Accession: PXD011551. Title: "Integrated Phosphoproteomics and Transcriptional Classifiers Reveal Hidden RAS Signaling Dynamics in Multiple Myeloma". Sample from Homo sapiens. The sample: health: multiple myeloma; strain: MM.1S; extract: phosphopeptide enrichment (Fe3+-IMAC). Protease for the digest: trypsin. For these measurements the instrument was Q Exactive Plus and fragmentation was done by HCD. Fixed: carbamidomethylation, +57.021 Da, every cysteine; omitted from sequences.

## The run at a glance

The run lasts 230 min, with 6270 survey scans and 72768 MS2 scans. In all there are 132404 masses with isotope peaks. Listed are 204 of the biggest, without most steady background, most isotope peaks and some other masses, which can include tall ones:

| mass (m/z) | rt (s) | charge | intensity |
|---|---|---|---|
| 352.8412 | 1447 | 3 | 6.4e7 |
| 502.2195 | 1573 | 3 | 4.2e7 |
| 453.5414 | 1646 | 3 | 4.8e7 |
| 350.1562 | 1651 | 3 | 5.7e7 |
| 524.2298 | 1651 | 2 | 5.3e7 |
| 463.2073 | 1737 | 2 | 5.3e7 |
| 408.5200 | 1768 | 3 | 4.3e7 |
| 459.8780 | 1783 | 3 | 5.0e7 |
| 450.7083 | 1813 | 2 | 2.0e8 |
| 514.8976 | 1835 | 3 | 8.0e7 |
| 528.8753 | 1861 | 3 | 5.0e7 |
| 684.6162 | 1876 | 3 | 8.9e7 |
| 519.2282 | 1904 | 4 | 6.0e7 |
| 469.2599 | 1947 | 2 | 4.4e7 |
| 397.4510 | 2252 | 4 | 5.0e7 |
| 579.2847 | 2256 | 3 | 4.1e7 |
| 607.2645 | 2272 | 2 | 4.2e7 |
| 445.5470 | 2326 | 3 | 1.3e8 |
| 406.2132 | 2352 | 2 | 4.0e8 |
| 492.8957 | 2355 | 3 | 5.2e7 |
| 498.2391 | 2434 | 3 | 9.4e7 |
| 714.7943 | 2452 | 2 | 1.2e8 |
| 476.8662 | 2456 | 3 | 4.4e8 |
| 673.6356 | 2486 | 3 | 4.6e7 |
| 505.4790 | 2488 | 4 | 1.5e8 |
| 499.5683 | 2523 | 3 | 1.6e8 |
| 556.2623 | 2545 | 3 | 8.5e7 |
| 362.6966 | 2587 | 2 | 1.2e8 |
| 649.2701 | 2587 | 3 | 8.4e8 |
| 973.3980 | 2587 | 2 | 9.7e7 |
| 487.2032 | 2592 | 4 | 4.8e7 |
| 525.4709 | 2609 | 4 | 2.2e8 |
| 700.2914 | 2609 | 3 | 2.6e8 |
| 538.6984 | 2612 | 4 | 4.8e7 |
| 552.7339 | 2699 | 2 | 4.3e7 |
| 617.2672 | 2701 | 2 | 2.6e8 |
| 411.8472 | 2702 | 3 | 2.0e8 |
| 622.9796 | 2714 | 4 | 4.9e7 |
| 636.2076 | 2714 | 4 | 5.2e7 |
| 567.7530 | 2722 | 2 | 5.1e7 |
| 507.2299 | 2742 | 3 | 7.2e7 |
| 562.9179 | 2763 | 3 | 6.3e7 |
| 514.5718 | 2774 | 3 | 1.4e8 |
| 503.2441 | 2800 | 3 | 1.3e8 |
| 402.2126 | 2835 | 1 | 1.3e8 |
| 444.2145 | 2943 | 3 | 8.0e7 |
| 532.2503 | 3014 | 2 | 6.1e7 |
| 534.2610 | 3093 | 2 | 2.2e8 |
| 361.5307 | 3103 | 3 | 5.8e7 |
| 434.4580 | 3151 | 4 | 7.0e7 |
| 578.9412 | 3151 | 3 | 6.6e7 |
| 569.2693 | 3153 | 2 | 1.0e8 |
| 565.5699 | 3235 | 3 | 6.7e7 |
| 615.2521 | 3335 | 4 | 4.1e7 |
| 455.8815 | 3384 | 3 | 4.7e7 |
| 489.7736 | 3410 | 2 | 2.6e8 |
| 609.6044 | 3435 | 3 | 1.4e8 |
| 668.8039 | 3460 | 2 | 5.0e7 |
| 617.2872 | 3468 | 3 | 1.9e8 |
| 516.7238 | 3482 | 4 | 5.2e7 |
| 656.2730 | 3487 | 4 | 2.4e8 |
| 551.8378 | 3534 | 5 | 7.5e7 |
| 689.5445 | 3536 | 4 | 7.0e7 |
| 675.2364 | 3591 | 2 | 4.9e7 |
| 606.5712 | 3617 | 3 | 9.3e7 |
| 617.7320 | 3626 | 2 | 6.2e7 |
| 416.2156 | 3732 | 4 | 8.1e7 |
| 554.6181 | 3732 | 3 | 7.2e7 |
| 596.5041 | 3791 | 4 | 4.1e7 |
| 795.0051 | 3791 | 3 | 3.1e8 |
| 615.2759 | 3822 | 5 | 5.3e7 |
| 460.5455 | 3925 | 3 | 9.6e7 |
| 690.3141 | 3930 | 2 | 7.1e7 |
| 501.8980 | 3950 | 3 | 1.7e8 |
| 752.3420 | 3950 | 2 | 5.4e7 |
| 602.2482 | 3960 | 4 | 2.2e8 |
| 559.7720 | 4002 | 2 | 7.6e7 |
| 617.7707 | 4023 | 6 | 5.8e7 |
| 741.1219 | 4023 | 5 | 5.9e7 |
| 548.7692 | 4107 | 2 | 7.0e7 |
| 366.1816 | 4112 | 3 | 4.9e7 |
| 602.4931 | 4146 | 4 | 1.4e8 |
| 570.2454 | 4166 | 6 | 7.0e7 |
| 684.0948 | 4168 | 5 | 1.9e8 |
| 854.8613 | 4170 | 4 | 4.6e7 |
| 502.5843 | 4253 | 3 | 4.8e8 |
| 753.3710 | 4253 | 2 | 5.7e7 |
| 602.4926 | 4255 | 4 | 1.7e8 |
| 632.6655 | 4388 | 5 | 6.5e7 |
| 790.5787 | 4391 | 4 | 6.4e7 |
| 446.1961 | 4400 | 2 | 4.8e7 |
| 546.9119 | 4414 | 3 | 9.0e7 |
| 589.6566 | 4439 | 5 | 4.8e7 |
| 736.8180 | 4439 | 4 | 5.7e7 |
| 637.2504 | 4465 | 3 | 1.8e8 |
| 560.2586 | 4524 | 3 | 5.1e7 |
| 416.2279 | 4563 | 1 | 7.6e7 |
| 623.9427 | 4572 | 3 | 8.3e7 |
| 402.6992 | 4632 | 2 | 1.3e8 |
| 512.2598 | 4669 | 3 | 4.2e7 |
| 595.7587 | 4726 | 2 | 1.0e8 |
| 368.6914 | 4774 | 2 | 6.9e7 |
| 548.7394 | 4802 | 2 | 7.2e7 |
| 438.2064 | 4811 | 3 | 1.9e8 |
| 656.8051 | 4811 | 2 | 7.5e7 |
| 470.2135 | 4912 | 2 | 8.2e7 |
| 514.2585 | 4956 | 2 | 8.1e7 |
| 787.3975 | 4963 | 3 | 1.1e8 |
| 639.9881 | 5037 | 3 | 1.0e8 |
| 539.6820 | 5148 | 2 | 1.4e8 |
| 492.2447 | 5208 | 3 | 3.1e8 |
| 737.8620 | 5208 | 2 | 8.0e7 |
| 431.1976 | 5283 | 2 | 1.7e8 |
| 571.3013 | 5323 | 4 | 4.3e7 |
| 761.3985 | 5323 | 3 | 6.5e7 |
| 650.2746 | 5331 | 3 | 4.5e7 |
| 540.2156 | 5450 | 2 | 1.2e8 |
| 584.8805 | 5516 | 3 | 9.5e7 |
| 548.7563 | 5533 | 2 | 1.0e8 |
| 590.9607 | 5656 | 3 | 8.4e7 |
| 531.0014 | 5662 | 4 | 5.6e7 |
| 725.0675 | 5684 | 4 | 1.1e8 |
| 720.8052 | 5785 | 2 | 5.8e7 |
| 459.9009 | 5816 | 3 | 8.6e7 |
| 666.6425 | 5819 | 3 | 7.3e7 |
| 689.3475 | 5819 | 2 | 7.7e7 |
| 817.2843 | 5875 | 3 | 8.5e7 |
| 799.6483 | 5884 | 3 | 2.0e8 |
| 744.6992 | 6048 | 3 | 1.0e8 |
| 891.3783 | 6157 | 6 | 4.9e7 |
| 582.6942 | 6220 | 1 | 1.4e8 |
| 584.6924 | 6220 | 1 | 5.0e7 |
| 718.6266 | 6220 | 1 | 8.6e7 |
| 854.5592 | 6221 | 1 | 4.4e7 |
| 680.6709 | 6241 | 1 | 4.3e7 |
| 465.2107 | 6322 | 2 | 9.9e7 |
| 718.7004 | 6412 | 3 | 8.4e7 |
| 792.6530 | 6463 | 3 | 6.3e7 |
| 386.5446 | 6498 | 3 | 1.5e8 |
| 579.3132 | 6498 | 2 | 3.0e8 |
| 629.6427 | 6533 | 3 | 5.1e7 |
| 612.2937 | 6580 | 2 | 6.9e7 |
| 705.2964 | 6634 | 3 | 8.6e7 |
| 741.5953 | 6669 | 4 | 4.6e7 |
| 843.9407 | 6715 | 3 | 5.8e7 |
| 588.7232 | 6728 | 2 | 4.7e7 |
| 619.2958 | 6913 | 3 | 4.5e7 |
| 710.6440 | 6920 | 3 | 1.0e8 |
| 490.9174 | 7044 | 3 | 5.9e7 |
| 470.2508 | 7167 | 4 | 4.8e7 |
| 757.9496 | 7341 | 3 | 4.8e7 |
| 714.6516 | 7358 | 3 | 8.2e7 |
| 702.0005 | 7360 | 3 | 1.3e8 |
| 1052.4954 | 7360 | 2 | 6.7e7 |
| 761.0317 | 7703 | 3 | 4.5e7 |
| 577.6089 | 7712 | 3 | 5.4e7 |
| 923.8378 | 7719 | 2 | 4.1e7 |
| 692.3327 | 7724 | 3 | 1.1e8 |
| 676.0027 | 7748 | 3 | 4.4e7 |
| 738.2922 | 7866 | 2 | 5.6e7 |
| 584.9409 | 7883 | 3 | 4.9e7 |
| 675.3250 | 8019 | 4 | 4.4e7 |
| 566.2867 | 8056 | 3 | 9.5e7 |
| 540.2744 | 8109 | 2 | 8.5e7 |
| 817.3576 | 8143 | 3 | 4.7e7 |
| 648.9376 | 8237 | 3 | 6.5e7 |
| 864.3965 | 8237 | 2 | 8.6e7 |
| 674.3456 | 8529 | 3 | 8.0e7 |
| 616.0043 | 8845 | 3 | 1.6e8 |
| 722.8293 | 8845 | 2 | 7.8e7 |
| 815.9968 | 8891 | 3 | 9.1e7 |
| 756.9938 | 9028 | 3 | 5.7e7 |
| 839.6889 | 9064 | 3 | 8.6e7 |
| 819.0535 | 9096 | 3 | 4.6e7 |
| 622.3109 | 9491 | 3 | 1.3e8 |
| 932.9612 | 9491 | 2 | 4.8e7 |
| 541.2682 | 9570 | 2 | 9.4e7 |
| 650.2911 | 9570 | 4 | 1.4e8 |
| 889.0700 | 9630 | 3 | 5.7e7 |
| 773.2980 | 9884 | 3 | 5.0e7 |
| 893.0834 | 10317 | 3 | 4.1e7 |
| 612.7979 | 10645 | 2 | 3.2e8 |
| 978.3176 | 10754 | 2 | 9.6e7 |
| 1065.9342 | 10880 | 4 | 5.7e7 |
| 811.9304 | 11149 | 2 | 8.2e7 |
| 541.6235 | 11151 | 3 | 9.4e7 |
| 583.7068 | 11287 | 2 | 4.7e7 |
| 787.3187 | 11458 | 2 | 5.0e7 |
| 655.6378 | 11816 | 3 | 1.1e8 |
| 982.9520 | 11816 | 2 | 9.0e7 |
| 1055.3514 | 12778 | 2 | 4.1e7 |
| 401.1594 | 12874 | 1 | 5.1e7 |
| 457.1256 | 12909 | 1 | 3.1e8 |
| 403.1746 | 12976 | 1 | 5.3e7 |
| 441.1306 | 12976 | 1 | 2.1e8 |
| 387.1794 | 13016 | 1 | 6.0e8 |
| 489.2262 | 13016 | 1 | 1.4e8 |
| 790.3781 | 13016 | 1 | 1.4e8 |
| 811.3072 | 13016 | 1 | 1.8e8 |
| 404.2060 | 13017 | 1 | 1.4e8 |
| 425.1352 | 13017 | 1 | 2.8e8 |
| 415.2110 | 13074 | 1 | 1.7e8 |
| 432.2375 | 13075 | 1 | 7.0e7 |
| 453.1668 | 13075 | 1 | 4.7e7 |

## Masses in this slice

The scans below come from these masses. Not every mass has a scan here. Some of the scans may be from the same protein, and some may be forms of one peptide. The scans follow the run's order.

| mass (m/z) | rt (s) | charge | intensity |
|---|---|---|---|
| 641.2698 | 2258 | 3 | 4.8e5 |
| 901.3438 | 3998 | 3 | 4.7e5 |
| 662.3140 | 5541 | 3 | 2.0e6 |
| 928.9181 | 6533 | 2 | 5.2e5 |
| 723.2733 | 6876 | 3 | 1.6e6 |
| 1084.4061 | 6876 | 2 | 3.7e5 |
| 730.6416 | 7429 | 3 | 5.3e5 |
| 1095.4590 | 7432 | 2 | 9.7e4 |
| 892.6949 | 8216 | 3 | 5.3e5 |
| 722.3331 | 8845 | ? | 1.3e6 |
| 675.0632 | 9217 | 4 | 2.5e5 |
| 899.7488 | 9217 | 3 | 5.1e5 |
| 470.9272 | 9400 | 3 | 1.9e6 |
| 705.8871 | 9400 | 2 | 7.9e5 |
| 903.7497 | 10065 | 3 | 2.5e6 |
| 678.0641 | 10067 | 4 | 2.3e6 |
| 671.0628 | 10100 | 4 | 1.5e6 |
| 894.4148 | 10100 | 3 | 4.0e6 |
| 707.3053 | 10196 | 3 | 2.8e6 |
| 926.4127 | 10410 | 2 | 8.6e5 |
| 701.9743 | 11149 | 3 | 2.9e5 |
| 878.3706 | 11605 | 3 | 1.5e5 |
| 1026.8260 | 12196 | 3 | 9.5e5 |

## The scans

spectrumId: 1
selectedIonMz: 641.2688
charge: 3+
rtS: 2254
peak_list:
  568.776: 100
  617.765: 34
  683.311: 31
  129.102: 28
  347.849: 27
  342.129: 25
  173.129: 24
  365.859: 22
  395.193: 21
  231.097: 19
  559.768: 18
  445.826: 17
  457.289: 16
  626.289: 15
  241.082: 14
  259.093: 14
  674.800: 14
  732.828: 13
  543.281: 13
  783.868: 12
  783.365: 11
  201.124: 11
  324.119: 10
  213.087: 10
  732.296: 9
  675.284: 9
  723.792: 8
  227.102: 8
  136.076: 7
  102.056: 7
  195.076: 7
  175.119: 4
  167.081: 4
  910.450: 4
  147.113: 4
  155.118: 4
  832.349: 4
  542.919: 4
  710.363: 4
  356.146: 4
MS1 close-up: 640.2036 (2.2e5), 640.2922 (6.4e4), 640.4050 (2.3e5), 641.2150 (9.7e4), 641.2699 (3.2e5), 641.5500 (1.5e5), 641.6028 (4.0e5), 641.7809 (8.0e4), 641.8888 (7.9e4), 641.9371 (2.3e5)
Annotation: {"147.11": "y1", "617.77": "y11++", "675.28": "y12++", "732.30": "y13++", "832.35": "y15++", "259.09": "b2", "732.83": "b13++", "129.10": "y1-H2O", "710.36": "y7-H3PO4", "910.45": "y9-H3PO4", "568.78": "y11-H3PO4++", "626.29": "y12-H3PO4++", "683.31": "y13-H3PO4++", "723.79": "y13-NH3++", "783.37": "y15-H3PO4++", "241.08": "b2-H2O", "342.13": "b3-H2O", "102.06": "a1", "231.10": "a2", "173.13": "TV-CO internal", "201.12": "TV internal", "213.09": "DP internal", "227.10": "PE internal", "356.15": "PEE internal", "783.87": "y15-H3PO4++ isotope"}
Possible sequences:
  EETVNDPEEAGHRSGS[+79.9663]K (confidence 50%)
  EETVNDPEEAGHRS[+79.9663]GSK (confidence 50%)
Positional isomers that this scan does not fully resolve.

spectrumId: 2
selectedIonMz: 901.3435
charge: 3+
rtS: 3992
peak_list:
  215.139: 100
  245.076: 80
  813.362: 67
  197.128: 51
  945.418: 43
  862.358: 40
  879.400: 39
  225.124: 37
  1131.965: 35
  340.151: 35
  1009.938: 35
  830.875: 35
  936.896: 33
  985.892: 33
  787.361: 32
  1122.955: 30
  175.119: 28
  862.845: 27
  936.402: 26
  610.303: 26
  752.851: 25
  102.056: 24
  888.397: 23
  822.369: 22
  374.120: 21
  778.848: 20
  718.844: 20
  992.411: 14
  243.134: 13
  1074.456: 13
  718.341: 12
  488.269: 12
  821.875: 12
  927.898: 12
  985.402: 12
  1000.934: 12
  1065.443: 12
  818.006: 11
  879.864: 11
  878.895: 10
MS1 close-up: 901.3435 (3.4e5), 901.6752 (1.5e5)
Annotation: {"175.12": "y1", "488.27": "y8++", "610.30": "y10++", "718.34": "y12++", "985.89": "y16++", "243.13": "b2", "752.85": "y13-H3PO4++", "879.86": "y15-H3PO4++", "936.90": "y16-H3PO4++", "225.12": "b2-H2O", "340.15": "b3-H2O", "102.06": "a1", "215.14": "a2", "374.12": "DEE internal", "718.84": "y12++ isotope"}
Possible sequences:
  ELDEEDNSS[+79.9663]S[+79.9663]SEEDRESTAQKR isolated at M+1 (confidence 45%)
  ELDEEDNS[+79.9663]SS[+79.9663]SEEDRESTAQKR isolated at M+1 (confidence 40%)
Positional isomers that this scan does not fully resolve.

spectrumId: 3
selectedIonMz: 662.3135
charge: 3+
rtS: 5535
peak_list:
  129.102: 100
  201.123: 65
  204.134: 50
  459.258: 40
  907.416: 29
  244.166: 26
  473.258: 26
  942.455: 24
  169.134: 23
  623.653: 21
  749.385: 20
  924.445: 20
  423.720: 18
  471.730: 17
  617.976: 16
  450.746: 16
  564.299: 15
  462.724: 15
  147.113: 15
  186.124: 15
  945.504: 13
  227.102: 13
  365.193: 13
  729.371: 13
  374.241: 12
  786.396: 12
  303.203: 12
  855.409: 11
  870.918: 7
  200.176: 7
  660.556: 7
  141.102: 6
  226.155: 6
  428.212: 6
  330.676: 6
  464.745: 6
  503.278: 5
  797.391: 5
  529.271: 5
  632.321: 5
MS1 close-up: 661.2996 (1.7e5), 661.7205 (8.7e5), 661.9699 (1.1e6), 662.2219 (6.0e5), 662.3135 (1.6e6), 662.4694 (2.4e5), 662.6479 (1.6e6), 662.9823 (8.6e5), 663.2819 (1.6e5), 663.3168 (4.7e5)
Annotation: {"147.11": "y1", "204.13": "y2", "303.20": "y3", "374.24": "y4", "503.28": "y5", "632.32": "y6", "729.37": "y7", "365.19": "y7++", "786.40": "y8", "749.39": "b6", "423.72": "b7++", "945.50": "b8", "473.26": "b8++", "129.10": "y1-H2O", "186.12": "y2-H2O", "855.41": "y9-H3PO4", "428.21": "y9-H3PO4++", "942.46": "y10-H3PO4", "471.73": "y10-H3PO4++", "464.75": "b8-NH3++", "870.92": "b17-H3PO4++"}
Possible sequences:
  KFSKEEPVSS[+79.9663]GPEEAVGK (confidence 85%)
  KFSKEEPVS[+79.9663]SGPEEAVGK (confidence 10%)
Positional isomers that this scan does not fully resolve.

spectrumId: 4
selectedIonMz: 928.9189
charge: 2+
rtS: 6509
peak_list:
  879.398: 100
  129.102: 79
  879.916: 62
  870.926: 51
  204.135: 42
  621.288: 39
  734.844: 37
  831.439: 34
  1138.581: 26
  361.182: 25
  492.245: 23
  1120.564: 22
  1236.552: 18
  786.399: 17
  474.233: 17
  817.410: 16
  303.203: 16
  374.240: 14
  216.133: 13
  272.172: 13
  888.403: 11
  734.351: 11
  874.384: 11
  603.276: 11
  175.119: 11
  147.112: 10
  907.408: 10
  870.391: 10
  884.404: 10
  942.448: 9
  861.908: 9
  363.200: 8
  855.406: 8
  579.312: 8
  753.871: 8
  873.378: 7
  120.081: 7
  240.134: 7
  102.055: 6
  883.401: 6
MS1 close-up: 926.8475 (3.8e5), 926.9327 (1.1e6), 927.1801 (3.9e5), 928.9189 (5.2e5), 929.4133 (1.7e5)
Compared with scan 3, the neutral mass is about 128.10 Da lighter. The peaks in common include scan 3's y1, y2, y3, y4 and y8. Moved by the same mass: scan 3's b6 to 621.29 (b5 here), b8 to 817.41 (b7 here).
Annotation: {"147.11": "y1", "204.14": "y2", "303.20": "y3", "374.24": "y4", "786.40": "y8", "1236.55": "y12", "363.20": "b3", "492.25": "b4", "621.29": "b5", "817.41": "b7", "129.10": "y1-H2O", "942.45": "y10-H3PO4", "1138.58": "y12-H3PO4", "474.23": "b4-H2O", "603.28": "b5-H2O", "216.13": "SK internal", "102.06": "E immonium", "120.08": "F immonium"}
Possible sequences:
  FSKEEPVSS[+79.9663]GPEEAVGK (confidence 70%)
  FSKEEPVS[+79.9663]SGPEEAVGK (confidence 30%)
Positional isomers that this scan does not fully resolve.

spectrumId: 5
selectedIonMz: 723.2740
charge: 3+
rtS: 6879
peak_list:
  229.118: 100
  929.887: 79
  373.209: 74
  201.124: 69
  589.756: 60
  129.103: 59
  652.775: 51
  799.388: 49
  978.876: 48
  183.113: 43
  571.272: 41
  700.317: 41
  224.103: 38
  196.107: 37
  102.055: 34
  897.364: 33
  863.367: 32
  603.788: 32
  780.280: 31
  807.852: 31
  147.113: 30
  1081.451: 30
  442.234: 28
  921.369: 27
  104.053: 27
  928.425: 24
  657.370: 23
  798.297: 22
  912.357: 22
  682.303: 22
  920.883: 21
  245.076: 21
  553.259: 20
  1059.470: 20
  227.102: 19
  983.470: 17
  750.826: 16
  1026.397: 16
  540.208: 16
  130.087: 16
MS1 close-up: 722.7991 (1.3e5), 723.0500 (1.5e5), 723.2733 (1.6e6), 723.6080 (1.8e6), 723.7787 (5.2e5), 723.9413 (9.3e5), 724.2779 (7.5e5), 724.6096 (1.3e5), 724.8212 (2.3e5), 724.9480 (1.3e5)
Annotation: {"147.11": "y1", "373.21": "y3", "540.21": "y4", "798.30": "y6", "897.36": "y7", "1026.40": "y8", "229.12": "b2", "129.10": "y1-H2O", "130.09": "y1-NH3", "442.23": "y4-H3PO4", "571.27": "y5-H3PO4", "700.32": "y6-H3PO4", "780.28": "y6-H2O", "799.39": "y7-H3PO4", "928.43": "y8-H3PO4", "1059.47": "y9-H3PO4", "921.37": "y15-H3PO4++", "978.88": "y16-H3PO4++", "201.12": "a2", "227.10": "PE internal", "245.08": "DE internal", "102.06": "E immonium", "104.05": "M immonium"}
Possible sequences:
  IDENS[+79.9663]DKEMEVEES[+79.9663]PEK (confidence 99%)

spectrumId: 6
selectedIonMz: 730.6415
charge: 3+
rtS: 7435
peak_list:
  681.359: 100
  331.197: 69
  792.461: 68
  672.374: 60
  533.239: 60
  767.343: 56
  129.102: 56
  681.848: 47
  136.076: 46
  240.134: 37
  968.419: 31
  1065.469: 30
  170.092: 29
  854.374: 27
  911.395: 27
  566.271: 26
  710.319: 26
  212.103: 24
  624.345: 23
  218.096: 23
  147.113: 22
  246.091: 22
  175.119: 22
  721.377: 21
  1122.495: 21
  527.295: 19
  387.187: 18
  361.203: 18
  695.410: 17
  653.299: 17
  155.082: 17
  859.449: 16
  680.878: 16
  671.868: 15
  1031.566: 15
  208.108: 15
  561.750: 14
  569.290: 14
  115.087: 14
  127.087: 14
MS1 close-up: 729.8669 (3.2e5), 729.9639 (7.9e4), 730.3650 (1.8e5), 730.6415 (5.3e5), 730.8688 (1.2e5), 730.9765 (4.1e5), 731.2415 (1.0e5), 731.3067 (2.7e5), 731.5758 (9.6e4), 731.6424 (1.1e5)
Annotation: {"175.12": "y1", "566.27": "y6", "653.30": "y7", "710.32": "y8", "767.34": "y9", "854.37": "y10", "911.40": "y11", "968.42": "y12", "1065.47": "y13", "533.24": "y13++", "1122.50": "y14", "561.75": "y14++", "246.09": "b2", "218.10": "a2", "212.10": "GGP internal", "136.08": "Y immonium"}
Possible sequences:
  NMGGPYGGGNYGPGGSGGSGGYGGR (confidence 90%)

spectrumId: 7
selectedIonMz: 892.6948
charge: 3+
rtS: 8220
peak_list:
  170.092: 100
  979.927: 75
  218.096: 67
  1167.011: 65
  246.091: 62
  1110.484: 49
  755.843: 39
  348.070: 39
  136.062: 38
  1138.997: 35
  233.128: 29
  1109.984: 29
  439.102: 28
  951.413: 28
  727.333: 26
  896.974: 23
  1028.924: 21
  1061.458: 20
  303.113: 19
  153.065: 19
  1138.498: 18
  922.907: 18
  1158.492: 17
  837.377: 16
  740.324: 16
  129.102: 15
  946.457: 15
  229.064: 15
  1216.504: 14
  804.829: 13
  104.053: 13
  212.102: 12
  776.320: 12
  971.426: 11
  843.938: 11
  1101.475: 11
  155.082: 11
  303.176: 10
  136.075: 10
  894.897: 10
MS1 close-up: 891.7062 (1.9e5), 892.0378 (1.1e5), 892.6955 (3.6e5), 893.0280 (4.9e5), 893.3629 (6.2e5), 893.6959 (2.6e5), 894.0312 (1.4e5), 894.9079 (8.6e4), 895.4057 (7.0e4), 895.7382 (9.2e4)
Annotation: {"776.32": "y16++", "804.83": "y17++", "1028.92": "y22++", "246.09": "b2", "303.11": "b3", "727.33": "y16-H3PO4++", "755.84": "y17-H3PO4++", "837.38": "y18-H3PO4++", "922.91": "y20-H3PO4++", "951.41": "y21-H3PO4++", "979.93": "y22-H3PO4++", "1061.46": "y23-H3PO4++", "1109.98": "y24-H3PO4++", "1138.50": "y25-H3PO4++", "1167.01": "y26-H3PO4++", "229.06": "b2-NH3", "218.10": "a2", "155.08": "GP internal", "212.10": "GGP internal", "104.05": "M immonium", "136.08": "Y immonium", "1110.48": "y24-H3PO4++ isotope", "1139.00": "y25-H3PO4++ isotope"}
Possible sequences:
  NMGGPYGGGNYGPGGSGGSGGYGGRS[+79.9663]RY (confidence 35%)
  NMGGPYGGGNYGPGGSGGS[+79.9663]GGYGGRSRY (confidence 30%)
  NMGGPYGGGNYGPGGS[+79.9663]GGSGGYGGRSRY (confidence 25%)
Positional isomers that this scan does not fully resolve.

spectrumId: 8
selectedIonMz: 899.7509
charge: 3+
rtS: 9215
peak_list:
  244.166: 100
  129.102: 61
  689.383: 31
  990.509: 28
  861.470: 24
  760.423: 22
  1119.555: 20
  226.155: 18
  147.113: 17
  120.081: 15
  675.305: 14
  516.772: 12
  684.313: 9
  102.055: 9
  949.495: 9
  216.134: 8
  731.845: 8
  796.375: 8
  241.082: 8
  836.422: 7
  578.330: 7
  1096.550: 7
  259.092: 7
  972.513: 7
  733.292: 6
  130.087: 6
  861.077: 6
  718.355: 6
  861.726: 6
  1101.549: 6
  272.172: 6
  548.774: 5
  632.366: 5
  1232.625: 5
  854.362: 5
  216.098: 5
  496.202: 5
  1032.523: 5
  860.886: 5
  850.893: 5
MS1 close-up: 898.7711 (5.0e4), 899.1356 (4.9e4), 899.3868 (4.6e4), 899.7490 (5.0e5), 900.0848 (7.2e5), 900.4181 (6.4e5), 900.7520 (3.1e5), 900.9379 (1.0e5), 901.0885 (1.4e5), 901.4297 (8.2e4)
Annotation: {"147.11": "y1", "244.17": "y2", "632.37": "y6", "689.38": "y7", "760.42": "y8", "861.47": "y9", "990.51": "y10", "1119.56": "y11", "1232.63": "y12", "216.13": "b2", "578.33": "b5", "836.42": "b7", "949.50": "b8", "1096.55": "b9", "548.77": "b9++", "733.29": "b12++", "854.36": "b14++", "129.10": "y1-H2O", "130.09": "y1-NH3", "226.16": "y2-H2O", "972.51": "y10-H2O", "1101.55": "y11-H2O", "684.31": "b12-H3PO4++", "216.10": "AGS internal", "241.08": "EE-H2O internal", "259.09": "EE internal", "102.06": "E immonium", "120.08": "F immonium"}
Possible sequences:
  KSFSKEELM[+15.9949]S[+79.9663]SDLEETAGSTSIPK (confidence 60%)
  KSFSKEELM[+15.9949]SS[+79.9663]DLEETAGSTSIPK (confidence 40%)
Positional isomers that this scan does not fully resolve.

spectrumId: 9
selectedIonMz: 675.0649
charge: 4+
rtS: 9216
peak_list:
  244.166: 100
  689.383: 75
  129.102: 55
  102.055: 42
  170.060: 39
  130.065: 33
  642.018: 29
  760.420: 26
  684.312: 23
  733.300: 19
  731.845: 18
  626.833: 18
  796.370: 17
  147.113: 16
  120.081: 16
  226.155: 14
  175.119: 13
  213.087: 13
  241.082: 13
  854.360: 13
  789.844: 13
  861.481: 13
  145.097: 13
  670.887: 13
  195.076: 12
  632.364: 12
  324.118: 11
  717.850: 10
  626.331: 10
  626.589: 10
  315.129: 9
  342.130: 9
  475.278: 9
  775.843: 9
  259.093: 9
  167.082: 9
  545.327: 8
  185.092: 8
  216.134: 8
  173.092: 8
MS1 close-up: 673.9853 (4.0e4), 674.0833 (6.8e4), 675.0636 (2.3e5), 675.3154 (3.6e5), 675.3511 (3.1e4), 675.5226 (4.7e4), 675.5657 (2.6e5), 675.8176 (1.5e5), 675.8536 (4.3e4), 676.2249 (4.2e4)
Annotation: {"147.11": "y1", "244.17": "y2", "545.33": "y5", "632.36": "y6", "689.38": "y7", "760.42": "y8", "717.85": "y14++", "216.13": "b2", "733.30": "b12++", "789.84": "b13++", "854.36": "b14++", "129.10": "y1-H2O", "226.16": "y2-H2O", "684.31": "b12-H3PO4++", "145.10": "TA-CO internal", "173.09": "TA internal", "241.08": "EE-H2O internal", "259.09": "EE internal", "102.06": "E immonium", "120.08": "F immonium"}
Possible sequences:
  KSFS[+79.9663]KEELM[+15.9949]SSDLEETAGSTSIPK (confidence 50%)
  KSFSKEELM[+15.9949]S[+79.9663]SDLEETAGSTSIPK (confidence 30%)
  KSFSKEELM[+15.9949]SS[+79.9663]DLEETAGSTSIPK (confidence 10%)
Positional isomers that this scan does not fully resolve.

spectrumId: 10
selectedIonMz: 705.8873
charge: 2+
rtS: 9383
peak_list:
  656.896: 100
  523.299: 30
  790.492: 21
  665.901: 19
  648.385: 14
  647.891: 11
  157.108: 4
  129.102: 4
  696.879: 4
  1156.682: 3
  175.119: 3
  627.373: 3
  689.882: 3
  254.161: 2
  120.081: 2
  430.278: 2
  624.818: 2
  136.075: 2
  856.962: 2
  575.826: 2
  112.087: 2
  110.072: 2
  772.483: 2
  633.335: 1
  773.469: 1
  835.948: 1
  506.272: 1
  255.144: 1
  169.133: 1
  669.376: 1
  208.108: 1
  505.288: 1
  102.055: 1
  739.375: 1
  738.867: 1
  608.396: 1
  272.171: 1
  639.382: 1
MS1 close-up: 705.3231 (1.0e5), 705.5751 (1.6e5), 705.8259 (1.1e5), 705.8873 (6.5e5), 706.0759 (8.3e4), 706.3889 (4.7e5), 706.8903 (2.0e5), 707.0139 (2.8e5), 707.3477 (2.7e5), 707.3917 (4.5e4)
Annotation: {"175.12": "y1", "272.17": "y2", "523.30": "y5", "254.16": "b2", "157.11": "y1-H2O", "255.14": "y2-NH3", "506.27": "y5-NH3", "1156.68": "y11-H3PO4", "790.49": "b7-H3PO4", "656.90": "parent-H3PO4++", "696.88": "parent-H2O++", "112.09": "R-NH3 immonium"}
Possible sequences:
  RPILQLS[+79.9663]PPGPR (confidence 99%)

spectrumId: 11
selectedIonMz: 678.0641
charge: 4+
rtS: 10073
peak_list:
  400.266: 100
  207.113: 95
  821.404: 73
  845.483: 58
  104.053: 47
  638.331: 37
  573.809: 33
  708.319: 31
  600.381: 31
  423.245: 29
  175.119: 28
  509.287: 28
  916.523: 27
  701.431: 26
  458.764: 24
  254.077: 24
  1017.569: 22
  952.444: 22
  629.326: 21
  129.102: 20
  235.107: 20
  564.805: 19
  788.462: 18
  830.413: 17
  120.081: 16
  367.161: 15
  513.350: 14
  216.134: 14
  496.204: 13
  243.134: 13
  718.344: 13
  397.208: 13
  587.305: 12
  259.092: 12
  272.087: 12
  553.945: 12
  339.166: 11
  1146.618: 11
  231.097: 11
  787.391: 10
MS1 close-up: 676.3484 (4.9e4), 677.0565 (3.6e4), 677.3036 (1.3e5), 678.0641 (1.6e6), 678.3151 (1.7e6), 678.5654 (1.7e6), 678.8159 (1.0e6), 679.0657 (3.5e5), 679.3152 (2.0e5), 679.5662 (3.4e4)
Annotation: {"175.12": "y1", "400.27": "y3", "513.35": "y4", "600.38": "y5", "701.43": "y6", "788.46": "y7", "845.48": "y8", "423.25": "y8++", "916.52": "y9", "458.76": "y9++", "1017.57": "y10", "509.29": "y10++", "1146.62": "y11", "573.81": "y11++", "638.33": "y12++", "235.11": "b2", "708.32": "b6", "821.40": "b7", "952.44": "b8", "564.81": "y11-H2O++", "629.33": "y12-H2O++", "830.41": "y16-H3PO4++", "207.11": "a2", "216.13": "SK internal", "231.10": "ET internal", "243.13": "EL internal", "259.09": "EE internal", "104.05": "M immonium", "120.08": "F immonium"}
Possible sequences:
  SFSKEELMSS[+79.9663]DLEETAGSTSIPKR (confidence 65%)
  SFSKEELMS[+79.9663]SDLEETAGSTSIPKR (confidence 35%)
Positional isomers that this scan does not fully resolve.

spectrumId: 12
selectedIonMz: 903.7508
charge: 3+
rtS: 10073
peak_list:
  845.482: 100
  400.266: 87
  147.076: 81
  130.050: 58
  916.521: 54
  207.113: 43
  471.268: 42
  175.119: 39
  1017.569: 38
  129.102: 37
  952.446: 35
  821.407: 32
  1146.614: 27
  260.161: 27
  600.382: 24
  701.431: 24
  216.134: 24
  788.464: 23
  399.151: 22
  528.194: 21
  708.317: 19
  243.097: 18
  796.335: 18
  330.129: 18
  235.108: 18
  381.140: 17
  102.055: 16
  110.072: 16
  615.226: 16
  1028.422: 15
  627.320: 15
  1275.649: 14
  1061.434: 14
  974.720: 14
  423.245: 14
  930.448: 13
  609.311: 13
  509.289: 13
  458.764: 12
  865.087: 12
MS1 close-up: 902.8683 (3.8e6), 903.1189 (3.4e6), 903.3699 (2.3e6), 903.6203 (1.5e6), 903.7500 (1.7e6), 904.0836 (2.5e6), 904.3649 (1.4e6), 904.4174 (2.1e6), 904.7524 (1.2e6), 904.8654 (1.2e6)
Annotation: {"175.12": "y1", "400.27": "y3", "600.38": "y5", "701.43": "y6", "788.46": "y7", "845.48": "y8", "423.25": "y8++", "916.52": "y9", "458.76": "y9++", "1017.57": "y10", "509.29": "y10++", "1146.61": "y11", "1275.65": "y12", "235.11": "b2", "708.32": "b6", "821.41": "b7", "952.45": "b8", "207.11": "a2", "216.13": "SK internal", "102.06": "E immonium"}
Possible sequences:
  SFSKEELMSS[+79.9663]DLEETAGSTSIPKR (confidence 60%)
  SFSKEELMS[+79.9663]SDLEETAGSTSIPKR (confidence 40%)
Positional isomers that this scan does not fully resolve.

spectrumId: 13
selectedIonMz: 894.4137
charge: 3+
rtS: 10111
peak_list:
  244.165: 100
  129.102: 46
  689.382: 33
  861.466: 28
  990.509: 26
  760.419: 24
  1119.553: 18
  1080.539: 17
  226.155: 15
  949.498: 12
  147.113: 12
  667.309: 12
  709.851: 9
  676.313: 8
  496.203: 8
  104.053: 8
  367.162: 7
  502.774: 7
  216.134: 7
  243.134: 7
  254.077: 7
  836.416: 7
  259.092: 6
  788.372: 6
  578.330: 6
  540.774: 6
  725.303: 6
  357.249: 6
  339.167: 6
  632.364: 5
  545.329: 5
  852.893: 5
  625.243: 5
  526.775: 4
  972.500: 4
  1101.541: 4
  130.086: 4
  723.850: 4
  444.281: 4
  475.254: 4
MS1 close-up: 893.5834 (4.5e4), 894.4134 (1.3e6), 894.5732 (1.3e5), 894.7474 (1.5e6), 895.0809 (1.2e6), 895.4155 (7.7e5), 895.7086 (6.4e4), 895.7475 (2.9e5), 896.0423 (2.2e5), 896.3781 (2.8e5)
Annotation: {"147.11": "y1", "244.17": "y2", "357.25": "y3", "444.28": "y4", "545.33": "y5", "632.36": "y6", "689.38": "y7", "760.42": "y8", "861.47": "y9", "990.51": "y10", "1119.55": "y11", "216.13": "b2", "578.33": "b5", "836.42": "b7", "949.50": "b8", "475.25": "b8++", "1080.54": "b9", "540.77": "b9++", "725.30": "b12++", "129.10": "y1-H2O", "130.09": "y1-NH3", "226.16": "y2-H2O", "972.50": "y10-H2O", "1101.54": "y11-H2O", "676.31": "b12-H3PO4++", "243.13": "EL internal", "259.09": "EE internal", "104.05": "M immonium"}
Possible sequences:
  KSFSKEELMS[+79.9663]SDLEETAGSTSIPK (confidence 50%)
  KSFSKEELMSS[+79.9663]DLEETAGSTSIPK (confidence 45%)
Positional isomers that this scan does not fully resolve.

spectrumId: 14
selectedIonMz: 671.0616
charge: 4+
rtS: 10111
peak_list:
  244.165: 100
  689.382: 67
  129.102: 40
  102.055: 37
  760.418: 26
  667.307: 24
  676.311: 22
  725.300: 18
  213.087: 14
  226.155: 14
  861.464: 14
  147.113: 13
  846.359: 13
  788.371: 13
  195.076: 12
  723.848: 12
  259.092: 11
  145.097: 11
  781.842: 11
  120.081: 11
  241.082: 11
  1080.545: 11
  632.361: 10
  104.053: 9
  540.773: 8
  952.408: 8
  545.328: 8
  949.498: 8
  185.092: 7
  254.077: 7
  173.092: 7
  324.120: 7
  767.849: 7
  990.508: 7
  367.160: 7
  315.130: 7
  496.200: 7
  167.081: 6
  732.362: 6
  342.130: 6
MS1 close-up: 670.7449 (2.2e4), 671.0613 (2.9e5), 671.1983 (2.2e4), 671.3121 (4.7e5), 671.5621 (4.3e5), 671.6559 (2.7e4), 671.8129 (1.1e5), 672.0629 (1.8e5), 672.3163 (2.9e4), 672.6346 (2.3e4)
Annotation: {"147.11": "y1", "244.17": "y2", "545.33": "y5", "632.36": "y6", "689.38": "y7", "760.42": "y8", "861.46": "y9", "990.51": "y10", "949.50": "b8", "1080.55": "b9", "540.77": "b9++", "725.30": "b12++", "781.84": "b13++", "846.36": "b14++", "129.10": "y1-H2O", "226.16": "y2-H2O", "676.31": "b12-H3PO4++", "952.41": "b16-H2O++", "145.10": "TA-CO internal", "173.09": "TA internal", "241.08": "EE-H2O internal", "259.09": "EE internal", "102.06": "E immonium", "104.05": "M immonium", "120.08": "F immonium"}
Possible sequences:
  KSFSKEELMS[+79.9663]SDLEETAGSTSIPK (confidence 65%)
  KSFSKEELMSS[+79.9663]DLEETAGSTSIPK (confidence 30%)
Positional isomers that this scan does not fully resolve.

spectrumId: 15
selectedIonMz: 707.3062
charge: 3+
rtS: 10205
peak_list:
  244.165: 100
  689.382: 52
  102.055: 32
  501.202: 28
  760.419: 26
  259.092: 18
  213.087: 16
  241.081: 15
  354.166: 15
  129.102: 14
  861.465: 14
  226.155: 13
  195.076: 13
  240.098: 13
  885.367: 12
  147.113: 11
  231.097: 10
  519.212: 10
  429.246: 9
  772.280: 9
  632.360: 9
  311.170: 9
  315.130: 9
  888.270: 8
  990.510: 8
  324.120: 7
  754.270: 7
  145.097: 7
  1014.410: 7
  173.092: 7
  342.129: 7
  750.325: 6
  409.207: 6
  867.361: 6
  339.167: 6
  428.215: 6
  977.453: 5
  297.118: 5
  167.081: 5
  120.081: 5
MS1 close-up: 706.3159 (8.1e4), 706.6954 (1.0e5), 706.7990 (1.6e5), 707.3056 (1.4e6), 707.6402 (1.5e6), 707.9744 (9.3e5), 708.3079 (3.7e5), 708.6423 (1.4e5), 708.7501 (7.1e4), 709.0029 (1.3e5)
Annotation: {"147.11": "y1", "244.17": "y2", "632.36": "y6", "689.38": "y7", "760.42": "y8", "861.47": "y9", "990.51": "y10", "259.09": "b2", "519.21": "b4", "888.27": "b7", "129.10": "y1-H2O", "226.16": "y2-H2O", "241.08": "b2-H2O", "354.17": "b3-H2O", "501.20": "b4-H2O", "102.06": "a1", "231.10": "a2", "145.10": "TA-CO internal", "173.09": "TA internal"}
Possible sequences:
  EELM[+15.9949]SS[+79.9663]DLEETAGSTSIPK (confidence 60%)
  EELM[+15.9949]S[+79.9663]SDLEETAGSTSIPK (confidence 35%)
Positional isomers that this scan does not fully resolve.

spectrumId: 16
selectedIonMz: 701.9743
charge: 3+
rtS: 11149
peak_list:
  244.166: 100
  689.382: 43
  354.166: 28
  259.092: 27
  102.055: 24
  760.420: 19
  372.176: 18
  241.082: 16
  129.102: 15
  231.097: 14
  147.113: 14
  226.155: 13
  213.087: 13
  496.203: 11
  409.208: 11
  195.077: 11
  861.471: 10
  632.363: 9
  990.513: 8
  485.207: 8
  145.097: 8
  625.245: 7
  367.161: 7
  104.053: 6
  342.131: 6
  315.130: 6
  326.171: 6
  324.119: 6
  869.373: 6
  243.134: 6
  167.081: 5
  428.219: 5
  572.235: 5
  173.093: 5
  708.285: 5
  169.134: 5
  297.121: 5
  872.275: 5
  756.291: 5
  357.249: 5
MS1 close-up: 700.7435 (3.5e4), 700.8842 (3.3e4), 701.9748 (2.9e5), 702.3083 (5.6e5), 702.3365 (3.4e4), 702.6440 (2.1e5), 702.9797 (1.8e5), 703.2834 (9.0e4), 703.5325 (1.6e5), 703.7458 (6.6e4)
Annotation: {"147.11": "y1", "244.17": "y2", "357.25": "y3", "632.36": "y6", "689.38": "y7", "760.42": "y8", "861.47": "y9", "990.51": "y10", "259.09": "b2", "372.18": "b3", "872.28": "b7", "129.10": "y1-H2O", "226.16": "y2-H2O", "241.08": "b2-H2O", "354.17": "b3-H2O", "485.21": "b4-H2O", "572.24": "b5-H2O", "102.06": "a1", "231.10": "a2", "145.10": "TA-CO internal", "173.09": "TA internal", "243.13": "EL internal", "104.05": "M immonium"}
Possible sequences:
  EELMSS[+79.9663]DLEETAGSTSIPK (confidence 55%)
  EELMS[+79.9663]SDLEETAGSTSIPK (confidence 40%)
Positional isomers that this scan does not fully resolve.

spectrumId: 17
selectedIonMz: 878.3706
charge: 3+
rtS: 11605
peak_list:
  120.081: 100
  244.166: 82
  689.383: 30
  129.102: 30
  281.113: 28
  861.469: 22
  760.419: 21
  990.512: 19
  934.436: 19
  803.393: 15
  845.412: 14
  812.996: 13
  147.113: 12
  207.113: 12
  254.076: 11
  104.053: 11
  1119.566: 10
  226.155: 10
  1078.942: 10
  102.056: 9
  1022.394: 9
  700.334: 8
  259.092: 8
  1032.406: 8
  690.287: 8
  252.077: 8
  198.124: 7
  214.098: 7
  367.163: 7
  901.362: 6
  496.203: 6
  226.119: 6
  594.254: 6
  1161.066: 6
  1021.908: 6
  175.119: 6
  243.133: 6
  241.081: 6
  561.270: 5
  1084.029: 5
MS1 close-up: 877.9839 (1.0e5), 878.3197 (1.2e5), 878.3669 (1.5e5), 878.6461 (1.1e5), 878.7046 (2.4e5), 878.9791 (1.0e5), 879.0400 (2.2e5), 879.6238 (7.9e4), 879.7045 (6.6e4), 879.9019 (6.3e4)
Annotation: {"147.11": "y1", "244.17": "y2", "689.38": "y7", "760.42": "y8", "861.47": "y9", "990.51": "y10", "901.36": "b7", "1032.41": "b8", "129.10": "y1-H2O", "226.16": "y2-H2O", "561.27": "b5-H3PO4", "803.39": "b7-H3PO4", "934.44": "b8-H3PO4", "241.08": "EE-H2O internal", "243.13": "EL internal", "259.09": "EE internal", "102.06": "E immonium", "104.05": "M immonium", "120.08": "F immonium"}
Possible sequences:
  S[+79.9663]FSKEELMSS[+79.9663]DLEETAGSTSIPK (confidence 30%)
  SFS[+79.9663]KEELMSS[+79.9663]DLEETAGSTSIPK (confidence 25%)
  S[+79.9663]FSKEELMS[+79.9663]SDLEETAGSTSIPK (confidence 20%)
  SFS[+79.9663]KEELMS[+79.9663]SDLEETAGSTSIPK (confidence 15%)
Positional isomers that this scan does not fully resolve.

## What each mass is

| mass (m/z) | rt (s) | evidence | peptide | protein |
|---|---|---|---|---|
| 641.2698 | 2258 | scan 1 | EETVNDPEEAGHRSGS[+79.9663]K (site uncertain) | NOP56 |
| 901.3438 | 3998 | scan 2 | ELDEEDNSS[+79.9663]S[+79.9663]SEEDRESTAQKR isolated at M+1 (only a guess) | FNBP4, if the peptide is right |
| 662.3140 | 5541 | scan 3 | KFSKEEPVSS[+79.9663]GPEEAVGK (site uncertain) | NOP56 |
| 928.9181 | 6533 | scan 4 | FSKEEPVSS[+79.9663]GPEEAVGK (site uncertain) | NOP56 |
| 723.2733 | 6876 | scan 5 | IDENS[+79.9663]DKEMEVEES[+79.9663]PEK | FNBP4 |
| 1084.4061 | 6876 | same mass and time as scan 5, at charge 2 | IDENS[+79.9663]DKEMEVEES[+79.9663]PEK | FNBP4 |
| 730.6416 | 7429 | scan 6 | NMGGPYGGGNYGPGGSGGSGGYGGR | HNRNPA2B1 |
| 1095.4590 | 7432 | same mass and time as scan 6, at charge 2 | NMGGPYGGGNYGPGGSGGSGGYGGR | HNRNPA2B1 |
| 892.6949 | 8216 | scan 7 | NMGGPYGGGNYGPGGSGGSGGYGGRS[+79.9663]RY (site uncertain) | HNRNPA2B1 |
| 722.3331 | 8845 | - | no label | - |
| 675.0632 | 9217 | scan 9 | KSFS[+79.9663]KEELM[+15.9949]SSDLEETAGSTSIPK (site uncertain) | NOP56 |
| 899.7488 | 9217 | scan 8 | KSFSKEELM[+15.9949]S[+79.9663]SDLEETAGSTSIPK (site uncertain) | NOP56 |
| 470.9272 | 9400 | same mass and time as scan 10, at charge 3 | RPILQLS[+79.9663]PPGPR | FNBP4 |
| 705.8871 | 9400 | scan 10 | RPILQLS[+79.9663]PPGPR | FNBP4 |
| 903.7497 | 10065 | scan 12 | SFSKEELMSS[+79.9663]DLEETAGSTSIPKR (site uncertain) | NOP56 |
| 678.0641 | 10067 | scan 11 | SFSKEELMSS[+79.9663]DLEETAGSTSIPKR (site uncertain) | NOP56 |
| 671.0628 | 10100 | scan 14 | KSFSKEELMS[+79.9663]SDLEETAGSTSIPK (site uncertain) | NOP56 |
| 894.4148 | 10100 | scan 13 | KSFSKEELMS[+79.9663]SDLEETAGSTSIPK (site uncertain) | NOP56 |
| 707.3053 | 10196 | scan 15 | EELM[+15.9949]SS[+79.9663]DLEETAGSTSIPK (site uncertain) | NOP56 |
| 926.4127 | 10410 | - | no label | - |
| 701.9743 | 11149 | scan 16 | EELMSS[+79.9663]DLEETAGSTSIPK (site uncertain) | NOP56 |
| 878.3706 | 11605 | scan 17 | S[+79.9663]FSKEELMSS[+79.9663]DLEETAGSTSIPK (site uncertain) | NOP56 |
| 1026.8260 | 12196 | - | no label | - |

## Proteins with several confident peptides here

- Scans 1, 3, 4, 8, 9, 11, 12, 13, 14, 15, 16 and 17: 7 peptides of Nucleolar protein 56 (NOP56, O00567). These scans cover residues 510-534, 541-557 and 561-578 of its 594 residues.
- Scans 5 and 10: 2 peptides of Formin-binding protein 4 (FNBP4, Q8N3X1). These scans cover residues 12-23 and 495-511 of its 1017 residues. Scan 2 may belong here too.
- Scans 6 and 7: 2 peptides of Heterogeneous nuclear ribonucleoproteins A2/B1 (HNRNPA2B1, P22626). These scans cover residues 326-353 of its 353 residues.